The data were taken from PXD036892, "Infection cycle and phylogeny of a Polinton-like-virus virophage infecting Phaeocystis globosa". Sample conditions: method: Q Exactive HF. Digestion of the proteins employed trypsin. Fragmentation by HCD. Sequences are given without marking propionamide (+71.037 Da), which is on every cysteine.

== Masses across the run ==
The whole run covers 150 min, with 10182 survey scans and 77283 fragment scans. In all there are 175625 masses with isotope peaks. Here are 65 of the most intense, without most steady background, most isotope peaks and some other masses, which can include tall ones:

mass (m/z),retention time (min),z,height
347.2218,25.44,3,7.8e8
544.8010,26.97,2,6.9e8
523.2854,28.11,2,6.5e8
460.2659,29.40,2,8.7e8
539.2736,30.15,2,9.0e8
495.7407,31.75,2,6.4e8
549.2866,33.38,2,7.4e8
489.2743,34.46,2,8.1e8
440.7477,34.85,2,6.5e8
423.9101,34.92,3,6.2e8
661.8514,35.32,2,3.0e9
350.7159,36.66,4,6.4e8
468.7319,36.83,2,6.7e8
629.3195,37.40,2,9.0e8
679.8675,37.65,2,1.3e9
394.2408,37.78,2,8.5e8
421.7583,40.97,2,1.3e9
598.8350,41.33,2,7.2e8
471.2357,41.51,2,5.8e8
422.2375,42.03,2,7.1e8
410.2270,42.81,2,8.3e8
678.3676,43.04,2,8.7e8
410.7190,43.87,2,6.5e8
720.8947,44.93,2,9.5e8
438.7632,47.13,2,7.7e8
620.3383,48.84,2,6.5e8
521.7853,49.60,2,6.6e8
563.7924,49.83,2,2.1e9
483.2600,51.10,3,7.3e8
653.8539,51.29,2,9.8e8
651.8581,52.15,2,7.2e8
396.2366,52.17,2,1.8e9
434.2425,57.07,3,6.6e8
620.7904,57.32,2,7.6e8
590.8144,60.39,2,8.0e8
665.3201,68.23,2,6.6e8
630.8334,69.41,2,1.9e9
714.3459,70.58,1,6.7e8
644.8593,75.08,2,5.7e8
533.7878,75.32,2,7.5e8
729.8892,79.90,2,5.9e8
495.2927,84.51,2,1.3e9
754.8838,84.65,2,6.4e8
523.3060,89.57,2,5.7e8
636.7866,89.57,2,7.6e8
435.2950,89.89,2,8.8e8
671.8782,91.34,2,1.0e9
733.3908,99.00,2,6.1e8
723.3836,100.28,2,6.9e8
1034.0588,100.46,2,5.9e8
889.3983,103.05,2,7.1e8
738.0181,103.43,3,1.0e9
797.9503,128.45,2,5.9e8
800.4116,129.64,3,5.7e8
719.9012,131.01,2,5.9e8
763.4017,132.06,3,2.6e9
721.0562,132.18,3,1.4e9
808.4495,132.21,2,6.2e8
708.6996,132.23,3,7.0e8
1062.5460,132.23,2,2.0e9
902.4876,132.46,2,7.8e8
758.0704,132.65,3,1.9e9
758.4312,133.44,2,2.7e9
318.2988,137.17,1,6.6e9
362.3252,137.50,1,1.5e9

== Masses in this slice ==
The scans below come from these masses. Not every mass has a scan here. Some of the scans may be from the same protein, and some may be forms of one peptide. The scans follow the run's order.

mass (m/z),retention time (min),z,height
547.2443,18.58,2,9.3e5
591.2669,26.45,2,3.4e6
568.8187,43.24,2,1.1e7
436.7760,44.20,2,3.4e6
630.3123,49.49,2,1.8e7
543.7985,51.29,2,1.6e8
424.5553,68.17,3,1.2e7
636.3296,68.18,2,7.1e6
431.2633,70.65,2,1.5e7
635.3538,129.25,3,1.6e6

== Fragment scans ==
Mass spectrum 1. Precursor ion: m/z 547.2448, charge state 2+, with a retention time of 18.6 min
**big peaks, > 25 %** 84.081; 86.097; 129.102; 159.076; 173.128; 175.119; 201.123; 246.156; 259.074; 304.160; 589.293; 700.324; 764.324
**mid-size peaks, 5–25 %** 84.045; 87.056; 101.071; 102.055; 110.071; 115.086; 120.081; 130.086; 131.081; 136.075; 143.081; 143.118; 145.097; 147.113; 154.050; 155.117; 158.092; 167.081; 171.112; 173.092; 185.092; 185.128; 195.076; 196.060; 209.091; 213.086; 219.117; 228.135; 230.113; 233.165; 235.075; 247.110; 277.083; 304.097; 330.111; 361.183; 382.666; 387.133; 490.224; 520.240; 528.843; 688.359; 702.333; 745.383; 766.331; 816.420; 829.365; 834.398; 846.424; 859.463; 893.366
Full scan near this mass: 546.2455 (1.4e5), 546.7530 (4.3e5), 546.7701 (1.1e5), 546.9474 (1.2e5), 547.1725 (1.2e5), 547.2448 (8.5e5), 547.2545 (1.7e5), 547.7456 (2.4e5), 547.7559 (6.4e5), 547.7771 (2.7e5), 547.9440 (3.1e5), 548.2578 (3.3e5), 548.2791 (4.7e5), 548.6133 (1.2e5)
Annotated peaks: 84.045 is E-H2O immonium, 86.097 is L/I immonium, 102.055 is E immonium, 158.092 is y1-NH3, 173.128 is a2, 175.119 is y1, 201.123 is b2, 304.160 is y2, 382.666 is y6²⁺, 520.240 is y4, 700.324 is y6-CH4SO, 764.324 is y6, 829.365 is y7-CH4SO, 893.366 is y7
Top hit: SLEPM[+15.9949]TDER
How sure: very high
Alternatives: none
From: PDZ domain-containing protein (PANT1444_LOCUS1684, A0A7S0DYT5, Phaeocystis antarctica)

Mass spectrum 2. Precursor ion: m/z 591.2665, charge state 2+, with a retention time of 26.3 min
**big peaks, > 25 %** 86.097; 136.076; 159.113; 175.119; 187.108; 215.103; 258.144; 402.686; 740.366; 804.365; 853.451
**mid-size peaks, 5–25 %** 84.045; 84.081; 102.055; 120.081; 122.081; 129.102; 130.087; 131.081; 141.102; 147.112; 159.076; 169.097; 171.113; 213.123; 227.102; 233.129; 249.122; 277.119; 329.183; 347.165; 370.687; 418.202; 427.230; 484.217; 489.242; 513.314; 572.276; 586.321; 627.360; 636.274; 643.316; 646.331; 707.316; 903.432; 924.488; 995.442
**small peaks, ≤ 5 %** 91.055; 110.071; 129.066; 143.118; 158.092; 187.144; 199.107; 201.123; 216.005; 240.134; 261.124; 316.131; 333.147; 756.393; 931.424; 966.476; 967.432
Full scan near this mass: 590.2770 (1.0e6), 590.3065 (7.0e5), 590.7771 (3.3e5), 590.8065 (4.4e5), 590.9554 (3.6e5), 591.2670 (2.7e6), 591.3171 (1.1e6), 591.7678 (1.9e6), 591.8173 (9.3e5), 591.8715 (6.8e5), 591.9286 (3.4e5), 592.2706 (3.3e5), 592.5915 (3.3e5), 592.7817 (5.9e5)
Annotated peaks: 129.066 is int(AG), 136.076 is Y immonium, 141.102 is int(PA-CO), 158.092 is y1-NH3, 169.097 is int(PA), 175.119 is y1, 187.108 is a2, 215.103 is b2, 233.129 is int(YP-CO), 261.124 is int(YP), 316.131 is int(PAM[+15.9949]), 347.165 is y3, 370.687 is y8-CH4SO²⁺, 402.686 is y8²⁺, 418.202 is y4, 484.217 is y9²⁺, 489.242 is y5, 572.276 is y6-CH4SO, 636.274 is y6, 643.316 is y7-CH4SO, 707.316 is y7, 740.366 is y8-CH4SO, 804.365 is y8, 903.432 is y9-CH4SO, 967.432 is y9
Top hit: DVYPAM[+15.9949]AAGDR
How sure: very high
Alternatives: none
From: WW domain-containing protein (PANT1444_LOCUS12723, A0A7S0HP85, Phaeocystis antarctica)

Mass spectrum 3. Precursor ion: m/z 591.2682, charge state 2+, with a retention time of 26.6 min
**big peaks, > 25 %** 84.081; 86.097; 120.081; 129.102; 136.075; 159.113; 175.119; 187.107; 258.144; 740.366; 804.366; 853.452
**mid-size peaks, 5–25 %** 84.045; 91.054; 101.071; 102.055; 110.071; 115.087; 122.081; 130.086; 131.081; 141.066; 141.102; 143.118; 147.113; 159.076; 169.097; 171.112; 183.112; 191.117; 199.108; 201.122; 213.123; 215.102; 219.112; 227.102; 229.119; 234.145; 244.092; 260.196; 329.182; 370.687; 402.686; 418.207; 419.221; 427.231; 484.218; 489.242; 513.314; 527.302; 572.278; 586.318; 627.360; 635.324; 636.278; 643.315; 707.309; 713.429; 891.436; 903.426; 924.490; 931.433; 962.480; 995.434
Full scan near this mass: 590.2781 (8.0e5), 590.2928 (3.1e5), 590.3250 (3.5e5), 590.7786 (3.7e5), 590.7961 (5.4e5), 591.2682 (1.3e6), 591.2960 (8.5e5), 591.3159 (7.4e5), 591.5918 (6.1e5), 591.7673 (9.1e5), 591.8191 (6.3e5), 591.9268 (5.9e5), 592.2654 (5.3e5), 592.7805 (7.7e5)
Same precursor as scan 2 and at about the same time. The peaks in common include scan 2's y1, y4, y5, y6, y7, y8, y8²⁺ and y9²⁺.
Annotated peaks: 136.075 is Y immonium, 175.119 is y1, 187.107 is a2, 215.102 is b2, 244.092 is int(AGD), 370.687 is y8-CH4SO²⁺, 402.686 is y8²⁺, 418.207 is y4, 484.218 is y9²⁺, 489.242 is y5, 572.278 is y6-CH4SO, 636.278 is y6, 643.315 is y7-CH4SO, 707.309 is y7, 740.366 is y8-CH4SO, 804.366 is y8, 903.426 is y9-CH4SO
Top hit: DVYPAM[+15.9949]AAGDR
How sure: very high
Alternatives: none
From: WW domain-containing protein (PANT1444_LOCUS12723, A0A7S0HP85, Phaeocystis antarctica)

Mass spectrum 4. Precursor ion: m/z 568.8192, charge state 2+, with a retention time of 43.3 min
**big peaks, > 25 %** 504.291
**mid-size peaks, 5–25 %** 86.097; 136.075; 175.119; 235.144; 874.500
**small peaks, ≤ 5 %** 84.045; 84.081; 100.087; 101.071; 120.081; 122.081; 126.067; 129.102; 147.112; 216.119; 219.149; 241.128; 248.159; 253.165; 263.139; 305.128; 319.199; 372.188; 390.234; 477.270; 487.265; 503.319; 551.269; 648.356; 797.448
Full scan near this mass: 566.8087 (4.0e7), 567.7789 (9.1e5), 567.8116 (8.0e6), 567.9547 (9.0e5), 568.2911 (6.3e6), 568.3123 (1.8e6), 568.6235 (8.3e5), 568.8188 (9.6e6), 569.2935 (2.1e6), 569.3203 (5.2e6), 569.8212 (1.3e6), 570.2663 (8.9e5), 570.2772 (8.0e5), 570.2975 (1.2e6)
Annotated peaks: nothing assigned
Top hit: no peptide assigned

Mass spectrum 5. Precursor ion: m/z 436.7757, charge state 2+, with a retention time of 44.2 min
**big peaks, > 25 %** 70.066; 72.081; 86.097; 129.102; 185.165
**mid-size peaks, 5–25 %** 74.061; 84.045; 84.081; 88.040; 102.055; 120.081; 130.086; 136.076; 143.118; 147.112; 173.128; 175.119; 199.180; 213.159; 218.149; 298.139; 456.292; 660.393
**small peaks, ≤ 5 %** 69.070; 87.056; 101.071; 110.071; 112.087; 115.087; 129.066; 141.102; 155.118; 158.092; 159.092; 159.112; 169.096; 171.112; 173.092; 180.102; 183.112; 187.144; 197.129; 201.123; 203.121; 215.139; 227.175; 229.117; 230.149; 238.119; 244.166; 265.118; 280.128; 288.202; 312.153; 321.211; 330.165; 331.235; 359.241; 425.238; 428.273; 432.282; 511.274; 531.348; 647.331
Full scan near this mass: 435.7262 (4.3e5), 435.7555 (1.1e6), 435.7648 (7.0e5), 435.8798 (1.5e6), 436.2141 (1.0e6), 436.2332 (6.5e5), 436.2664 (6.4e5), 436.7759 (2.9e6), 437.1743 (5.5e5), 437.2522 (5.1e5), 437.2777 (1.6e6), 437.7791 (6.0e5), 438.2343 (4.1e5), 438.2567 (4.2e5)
Annotated peaks: 72.081 is V immonium, 74.061 is T immonium, 84.045 is E-H2O immonium, 84.081 is K-NH3 immonium, 86.097 is L/I immonium, 102.055 is E immonium, 129.102 is y1-H2O, 130.086 is y1-NH3, 147.112 is y1, 185.165 is a2, 187.144 is int(TI-CO), 197.129 is int(TI-H2O), 201.123 is y2-NH3, 213.159 is b2, 215.139 is int(TI), 218.149 is y2, 229.117 is int(VE), 312.153 is int(EVT-H2O), 330.165 is int(EVT), 331.235 is y3, 432.282 is y4, 531.348 is y5, 660.393 is y6
Top hit: LVEVTIAK
How sure: very high
Alternatives: none
From: PDZ domain-containing protein (PANT1444_LOCUS1684, A0A7S0DYT5, Phaeocystis antarctica)

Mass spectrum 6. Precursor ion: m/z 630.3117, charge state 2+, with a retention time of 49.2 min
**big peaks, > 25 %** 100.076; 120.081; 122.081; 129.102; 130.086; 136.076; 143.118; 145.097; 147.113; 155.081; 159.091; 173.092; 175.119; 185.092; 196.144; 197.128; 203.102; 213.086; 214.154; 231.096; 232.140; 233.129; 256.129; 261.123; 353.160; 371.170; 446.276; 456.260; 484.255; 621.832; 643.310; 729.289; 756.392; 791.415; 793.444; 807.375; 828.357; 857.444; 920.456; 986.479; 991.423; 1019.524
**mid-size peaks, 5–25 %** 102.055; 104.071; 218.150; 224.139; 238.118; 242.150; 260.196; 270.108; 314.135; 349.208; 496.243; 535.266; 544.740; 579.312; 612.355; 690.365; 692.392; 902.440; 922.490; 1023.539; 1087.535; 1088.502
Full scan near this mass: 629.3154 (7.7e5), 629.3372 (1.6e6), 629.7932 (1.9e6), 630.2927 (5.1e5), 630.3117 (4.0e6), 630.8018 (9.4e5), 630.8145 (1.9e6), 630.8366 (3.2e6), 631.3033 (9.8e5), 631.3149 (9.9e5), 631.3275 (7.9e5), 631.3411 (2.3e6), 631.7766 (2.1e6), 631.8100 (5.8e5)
Annotated peaks: 102.055 is E immonium, 120.081 is F immonium, 129.102 is y1-H2O, 130.086 is y1-NH3, 145.097 is a2, 147.113 is y1, 155.081 is b2-H2O, 173.092 is b2, 256.129 is b3-H2O, 349.208 is y3, 496.243 is y4, 535.266 is y9-H2O²⁺, 579.312 is y5-CH4SO, 643.310 is y5, 692.392 is y6-CH4SO, 756.392 is y6, 793.444 is y7-CH4SO, 857.444 is y7, 922.490 is y8-CH4SO, 986.479 is y8, 1023.539 is y9-CH4SO, 1087.535 is y9
Top hit: ATTETLFM[+15.9949]TTK
How sure: very high
Alternatives: none
From: WW domain-containing protein (PANT1444_LOCUS12723, A0A7S0HP85, Phaeocystis antarctica)

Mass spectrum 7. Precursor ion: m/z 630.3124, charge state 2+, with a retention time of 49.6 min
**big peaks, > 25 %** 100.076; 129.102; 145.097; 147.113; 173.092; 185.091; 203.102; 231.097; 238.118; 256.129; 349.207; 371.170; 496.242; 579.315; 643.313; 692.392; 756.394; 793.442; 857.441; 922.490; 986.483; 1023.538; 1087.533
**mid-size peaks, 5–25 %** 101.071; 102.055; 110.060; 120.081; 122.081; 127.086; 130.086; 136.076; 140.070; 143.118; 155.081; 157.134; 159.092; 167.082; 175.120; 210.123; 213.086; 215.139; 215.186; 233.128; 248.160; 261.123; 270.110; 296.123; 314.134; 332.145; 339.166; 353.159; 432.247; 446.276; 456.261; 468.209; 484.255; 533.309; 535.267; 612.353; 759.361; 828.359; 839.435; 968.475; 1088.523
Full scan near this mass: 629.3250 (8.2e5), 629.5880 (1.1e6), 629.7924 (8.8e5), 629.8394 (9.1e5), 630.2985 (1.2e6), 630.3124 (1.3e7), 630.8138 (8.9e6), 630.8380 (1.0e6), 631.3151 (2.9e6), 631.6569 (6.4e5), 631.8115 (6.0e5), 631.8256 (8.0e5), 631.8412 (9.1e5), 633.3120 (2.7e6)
Same precursor as scan 6 and at about the same time. The peaks in common include scan 6's y1, y3, y4, y5, y6, y7, y8 and y9.
Annotated peaks: 102.055 is E immonium, 120.081 is F immonium, 129.102 is y1-H2O, 130.086 is y1-NH3, 145.097 is a2, 147.113 is y1, 155.081 is b2-H2O, 173.092 is b2, 185.091 is int(TT-H2O), 203.102 is int(TT), 213.086 is int(TE-H2O), 215.139 is int(TL), 231.097 is int(TE), 248.160 is y2, 256.129 is b3-H2O, 314.134 is int(TTE-H2O), 332.145 is int(TTE), 349.207 is y3, 432.247 is y4-CH4SO, 496.242 is y4, 535.267 is y9-H2O²⁺, 579.315 is y5-CH4SO, 643.313 is y5, 692.392 is y6-CH4SO, 756.394 is y6, 793.442 is y7-CH4SO, 839.435 is y7-H2O, 857.441 is y7, 922.490 is y8-CH4SO, 968.475 is y8-H2O, 986.483 is y8, 1023.538 is y9-CH4SO, 1087.533 is y9
Top hit: ATTETLFM[+15.9949]TTK
How sure: very high
Alternatives: none
From: WW domain-containing protein (PANT1444_LOCUS12723, A0A7S0HP85, Phaeocystis antarctica)

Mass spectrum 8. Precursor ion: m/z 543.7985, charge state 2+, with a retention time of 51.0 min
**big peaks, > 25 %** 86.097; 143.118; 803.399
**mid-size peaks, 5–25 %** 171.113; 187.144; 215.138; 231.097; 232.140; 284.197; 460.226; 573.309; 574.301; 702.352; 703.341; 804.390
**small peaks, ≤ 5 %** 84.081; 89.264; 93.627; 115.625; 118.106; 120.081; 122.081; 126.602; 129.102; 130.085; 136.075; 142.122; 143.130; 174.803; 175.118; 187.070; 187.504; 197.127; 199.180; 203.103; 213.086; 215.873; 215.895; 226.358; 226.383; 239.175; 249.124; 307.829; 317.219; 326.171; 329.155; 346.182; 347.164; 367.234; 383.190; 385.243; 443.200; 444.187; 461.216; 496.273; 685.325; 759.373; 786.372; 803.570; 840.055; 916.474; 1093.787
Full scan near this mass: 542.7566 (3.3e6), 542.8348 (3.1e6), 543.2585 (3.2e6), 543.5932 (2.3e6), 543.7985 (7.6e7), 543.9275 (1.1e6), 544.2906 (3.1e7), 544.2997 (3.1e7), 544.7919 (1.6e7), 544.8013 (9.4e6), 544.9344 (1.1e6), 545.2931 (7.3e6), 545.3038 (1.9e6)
Annotated peaks: 86.097 is L/I immonium, 143.118 is a2, 171.113 is b2, 175.118 is y1, 187.144 is int(LT-CO), 197.127 is int(LT-H2O), 203.103 is int(TE-CO), 213.086 is int(TE-H2O), 215.138 is int(LT), 231.097 is int(TE), 232.140 is y2, 284.197 is b3, 329.155 is y3-NH3, 346.182 is y3, 367.234 is b4-H2O, 385.243 is b4, 443.200 is y4-NH3, 460.226 is y4, 496.273 is b5-H2O, 573.309 is y5, 685.325 is y6-NH3, 702.352 is y6, 786.372 is y7-NH3, 803.399 is y7, 916.474 is y8
Top hit: GLLTEINNGR
How sure: moderate
Alternatives: none

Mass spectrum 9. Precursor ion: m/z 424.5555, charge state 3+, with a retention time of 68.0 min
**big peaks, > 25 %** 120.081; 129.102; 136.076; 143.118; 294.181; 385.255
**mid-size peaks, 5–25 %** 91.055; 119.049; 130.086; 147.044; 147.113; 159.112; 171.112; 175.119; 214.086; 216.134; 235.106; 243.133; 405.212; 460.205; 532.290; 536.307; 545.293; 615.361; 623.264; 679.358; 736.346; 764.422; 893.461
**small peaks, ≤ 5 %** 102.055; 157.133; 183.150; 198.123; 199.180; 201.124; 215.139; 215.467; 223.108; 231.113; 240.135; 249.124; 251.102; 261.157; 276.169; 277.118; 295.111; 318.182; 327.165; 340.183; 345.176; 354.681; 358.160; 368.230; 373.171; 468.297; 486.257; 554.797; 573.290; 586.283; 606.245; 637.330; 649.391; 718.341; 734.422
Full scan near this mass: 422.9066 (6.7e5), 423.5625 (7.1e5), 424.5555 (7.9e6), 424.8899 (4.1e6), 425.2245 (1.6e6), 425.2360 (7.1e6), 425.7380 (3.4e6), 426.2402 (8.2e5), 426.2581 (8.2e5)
Annotated peaks: 102.055 is E immonium, 120.081 is F immonium, 129.102 is y1-H2O, 130.086 is y1-NH3, 136.076 is Y immonium, 147.113 is y1, 198.123 is int(SK-H2O), 215.139 is int(LE-CO), 216.134 is int(SK), 223.108 is a2, 243.133 is int(LE), 249.124 is int(EF-CO), 251.102 is b2, 276.169 is y2-H2O, 277.118 is int(EF), 294.181 is y2, 327.165 is int(SKE-H2O), 345.176 is int(SKE), 358.160 is int(EDL), 373.171 is int(KED), 405.212 is y3-H2O, 460.205 is int(SKED), 486.257 is int(KEDL), 536.307 is y4, 554.797 is y9²⁺, 606.245 is b5-NH3, 623.264 is b5, 649.391 is y5, 718.341 is b6-H2O, 736.346 is b6, 764.422 is y6, 893.461 is y7
Top hit: YSKEDLLEFK
How sure: very high
Alternatives: none
From: DNA-directed RNA polymerase subunit alpha (rpoA, G9FI81, Phaeocystis antarctica)

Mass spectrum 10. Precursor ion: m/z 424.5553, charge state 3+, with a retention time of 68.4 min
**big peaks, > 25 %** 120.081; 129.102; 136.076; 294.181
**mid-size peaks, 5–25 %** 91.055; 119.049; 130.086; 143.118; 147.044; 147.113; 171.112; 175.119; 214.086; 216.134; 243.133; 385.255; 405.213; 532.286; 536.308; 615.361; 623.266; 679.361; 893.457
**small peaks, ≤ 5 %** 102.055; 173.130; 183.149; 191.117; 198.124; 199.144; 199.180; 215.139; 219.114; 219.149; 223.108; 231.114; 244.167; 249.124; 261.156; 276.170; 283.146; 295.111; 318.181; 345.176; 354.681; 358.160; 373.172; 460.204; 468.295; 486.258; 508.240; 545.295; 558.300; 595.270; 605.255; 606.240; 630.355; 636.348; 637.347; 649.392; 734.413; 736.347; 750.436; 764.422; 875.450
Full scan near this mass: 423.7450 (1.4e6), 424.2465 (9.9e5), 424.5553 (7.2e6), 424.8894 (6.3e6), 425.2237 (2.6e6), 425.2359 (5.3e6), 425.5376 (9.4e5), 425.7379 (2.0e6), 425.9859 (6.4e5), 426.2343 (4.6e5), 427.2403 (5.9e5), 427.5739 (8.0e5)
The same precursor as scan 9 and at about the same time. Shared peaks include scan 9's b5, b6, y1, y2, y4, y5, y6 and y7.
Annotated peaks: 102.055 is E immonium, 120.081 is F immonium, 129.102 is y1-H2O, 130.086 is y1-NH3, 136.076 is Y immonium, 147.113 is y1, 198.124 is int(SK-H2O), 215.139 is int(LE-CO), 216.134 is int(SK), 223.108 is a2, 243.133 is int(LE), 276.170 is y2-H2O, 294.181 is y2, 345.176 is int(SKE), 358.160 is int(EDL), 373.172 is int(KED), 405.213 is y3-H2O, 460.204 is int(SKED), 486.258 is int(KEDL), 508.240 is b4, 536.308 is y4, 595.270 is a5, 605.255 is b5-H2O, 606.240 is b5-NH3, 623.266 is b5, 649.392 is y5, 736.347 is b6, 764.422 is y6, 875.450 is y7-H2O, 893.457 is y7
Top hit: YSKEDLLEFK
How sure: very high
Alternatives: none
From: DNA-directed RNA polymerase subunit alpha (rpoA, G9FI81, Phaeocystis antarctica)

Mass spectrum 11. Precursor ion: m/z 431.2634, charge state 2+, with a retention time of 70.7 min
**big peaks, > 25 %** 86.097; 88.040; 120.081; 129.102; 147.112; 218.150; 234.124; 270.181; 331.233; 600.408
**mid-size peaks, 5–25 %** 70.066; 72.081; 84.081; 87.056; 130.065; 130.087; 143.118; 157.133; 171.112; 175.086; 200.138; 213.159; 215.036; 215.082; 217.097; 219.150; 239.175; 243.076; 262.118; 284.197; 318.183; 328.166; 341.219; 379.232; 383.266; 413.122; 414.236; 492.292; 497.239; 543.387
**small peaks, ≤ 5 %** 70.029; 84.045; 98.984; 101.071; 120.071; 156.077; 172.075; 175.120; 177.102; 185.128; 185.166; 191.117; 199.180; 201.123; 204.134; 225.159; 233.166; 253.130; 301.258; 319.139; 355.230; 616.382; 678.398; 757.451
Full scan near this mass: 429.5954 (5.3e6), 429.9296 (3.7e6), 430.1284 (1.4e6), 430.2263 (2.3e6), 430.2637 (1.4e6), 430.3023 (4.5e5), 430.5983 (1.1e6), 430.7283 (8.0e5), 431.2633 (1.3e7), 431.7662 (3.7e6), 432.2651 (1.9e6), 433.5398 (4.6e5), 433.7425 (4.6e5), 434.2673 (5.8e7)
Annotated peaks: 72.081 is V immonium, 84.081 is K-NH3 immonium, 86.097 is L/I immonium, 87.056 is a1, 120.081 is F immonium, 129.102 is y1-H2O, 130.087 is y1-NH3, 143.118 is int(GI-CO), 147.112 is y1, 157.133 is int(LA-CO), 171.112 is int(GI), 185.128 is int(LA), 185.166 is int(IV-CO), 200.138 is y2-H2O, 201.123 is y2-NH3, 213.159 is int(IV), 218.150 is y2, 234.124 is a2, 262.118 is b2, 270.181 is int(GIV), 284.197 is int(VLA), 318.183 is int(FGI), 319.139 is b3, 331.233 is y3, 383.266 is int(GIVL), 543.387 is y5, 600.408 is y6
Top hit: NFGIVLAK
How sure: moderate
Alternatives: none
From: DNA-directed RNA polymerase subunit alpha (rpoA, G9FI81, Phaeocystis antarctica), if the peptide is right

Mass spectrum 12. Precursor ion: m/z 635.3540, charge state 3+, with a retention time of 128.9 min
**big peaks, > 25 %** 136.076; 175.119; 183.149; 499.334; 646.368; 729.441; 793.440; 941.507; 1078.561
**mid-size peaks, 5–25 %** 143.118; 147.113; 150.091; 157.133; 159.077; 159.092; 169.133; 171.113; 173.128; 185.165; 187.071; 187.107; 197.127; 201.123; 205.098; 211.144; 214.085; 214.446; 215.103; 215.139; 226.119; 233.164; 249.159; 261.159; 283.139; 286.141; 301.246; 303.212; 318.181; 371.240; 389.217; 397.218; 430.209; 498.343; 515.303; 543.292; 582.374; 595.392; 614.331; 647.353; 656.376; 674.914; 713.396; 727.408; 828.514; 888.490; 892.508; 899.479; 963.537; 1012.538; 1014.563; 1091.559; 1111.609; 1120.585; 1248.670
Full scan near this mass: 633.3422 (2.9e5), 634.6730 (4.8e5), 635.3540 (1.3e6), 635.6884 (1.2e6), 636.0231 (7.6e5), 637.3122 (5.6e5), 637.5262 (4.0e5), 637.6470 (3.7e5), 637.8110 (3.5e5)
Annotated peaks: 143.118 is int(AV-CO), 147.113 is y1, 159.077 is int(DA-CO), 169.133 is int(PV-CO), 171.113 is int(AV), 183.149 is a2, 187.071 is int(DA), 187.107 is int(VD-CO), 197.127 is int(PV), 205.098 is int(GF), 211.144 is b2, 215.103 is int(VD), 226.119 is int(PQ), 233.164 is int(FL-CO), 261.159 is int(FL), 283.139 is int(PQG), 286.141 is int(AVD), 303.212 is y2, 318.181 is int(GFL), 389.217 is int(GFLA), 397.218 is y6²⁺, 430.209 is int(PQGF), 499.334 is y4, 543.292 is b5, 582.374 is y5-CH4SO, 614.331 is int(PQGFLA), 646.368 is y5, 656.376 is b6, 727.408 is b7, 729.441 is y6-CH4SO, 793.440 is y6, 892.508 is y7, 941.507 is b9, 963.537 is y8, 1012.538 is b10, 1014.563 is y9-CH4SO, 1078.561 is y9, 1111.609 is b11, 1248.670 is y11
Top hit: LPQGFLAVDAVFM[+15.9949]PVRK
How sure: very high
Alternatives: none
From: DNA-directed RNA polymerase subunit alpha (rpoA, G9FI81, Phaeocystis antarctica)

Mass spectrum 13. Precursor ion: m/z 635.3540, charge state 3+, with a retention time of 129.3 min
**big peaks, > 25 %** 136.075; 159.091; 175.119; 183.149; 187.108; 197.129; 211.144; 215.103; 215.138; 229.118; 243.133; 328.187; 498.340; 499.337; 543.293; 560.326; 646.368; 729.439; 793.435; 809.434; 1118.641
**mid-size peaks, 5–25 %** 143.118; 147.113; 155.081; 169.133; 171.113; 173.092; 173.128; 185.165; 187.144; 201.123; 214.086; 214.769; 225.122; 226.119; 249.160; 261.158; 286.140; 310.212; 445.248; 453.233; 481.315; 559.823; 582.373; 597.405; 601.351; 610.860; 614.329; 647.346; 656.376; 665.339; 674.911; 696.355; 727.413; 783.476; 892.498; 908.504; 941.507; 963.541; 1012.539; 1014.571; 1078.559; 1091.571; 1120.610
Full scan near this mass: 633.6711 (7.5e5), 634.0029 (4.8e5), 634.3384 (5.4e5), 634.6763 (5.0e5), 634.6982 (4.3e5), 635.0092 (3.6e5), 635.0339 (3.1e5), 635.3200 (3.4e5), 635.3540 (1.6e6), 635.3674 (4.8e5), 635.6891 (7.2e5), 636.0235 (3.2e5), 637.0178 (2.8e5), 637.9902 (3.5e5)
The same precursor as scan 12 and at about the same time. Shared peaks include scan 12's b10, y1, y4, y5, y6, y7, y8 and y9.
Annotated peaks: 147.113 is y1, 183.149 is a2, 211.144 is b2, 286.140 is int(AVD), 499.337 is y4, 543.293 is b5, 582.373 is y5-CH4SO, 614.329 is int(PQGFLA), 646.368 is y5, 656.376 is b6, 727.413 is b7, 729.439 is y6-CH4SO, 793.435 is y6, 892.498 is y7, 941.507 is b9, 963.541 is y8, 1012.539 is b10, 1014.571 is y9-CH4SO, 1078.559 is y9
Top hit: LPQGFLAVDAVFM[+15.9949]PVRK
How sure: very high
Alternatives: none
From: DNA-directed RNA polymerase subunit alpha (rpoA, G9FI81, Phaeocystis antarctica)

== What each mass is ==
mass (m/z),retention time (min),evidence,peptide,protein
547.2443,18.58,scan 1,SLEPM[+15.9949]TDER,PDZ domain-containing protein (A0A7S0DYT5)
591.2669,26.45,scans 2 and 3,DVYPAM[+15.9949]AAGDR,WW domain-containing protein (A0A7S0HP85)
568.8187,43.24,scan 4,unknown,-
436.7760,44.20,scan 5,LVEVTIAK,PDZ domain-containing protein (A0A7S0DYT5)
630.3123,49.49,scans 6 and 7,ATTETLFM[+15.9949]TTK,WW domain-containing protein (A0A7S0HP85)
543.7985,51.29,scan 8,GLLTEINNGR (uncertain),-
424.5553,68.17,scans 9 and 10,YSKEDLLEFK,rpoA
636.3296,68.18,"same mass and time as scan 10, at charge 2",YSKEDLLEFK,rpoA
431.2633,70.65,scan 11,NFGIVLAK (uncertain),"rpoA, if the peptide is right"
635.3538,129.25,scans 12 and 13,LPQGFLAVDAVFM[+15.9949]PVRK,rpoA

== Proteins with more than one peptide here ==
- Scans 1 and 5: 2 peptides of PDZ domain-containing protein (PANT1444_LOCUS1684, A0A7S0DYT5, Phaeocystis antarctica). These scans cover residues 101-109 and 206-213 of its 443 residues.
- Scans 2, 3, 6 and 7: 2 peptides of WW domain-containing protein (PANT1444_LOCUS12723, A0A7S0HP85, Phaeocystis antarctica). These scans cover residues 62-83 of its 172 residues.
- Scans 9, 10, 12 and 13: 2 peptides of DNA-directed RNA polymerase subunit alpha (rpoA, G9FI81, Phaeocystis antarctica). These scans cover residues 156-172 and 276-285 of its 312 residues. Scan 11 may belong here too.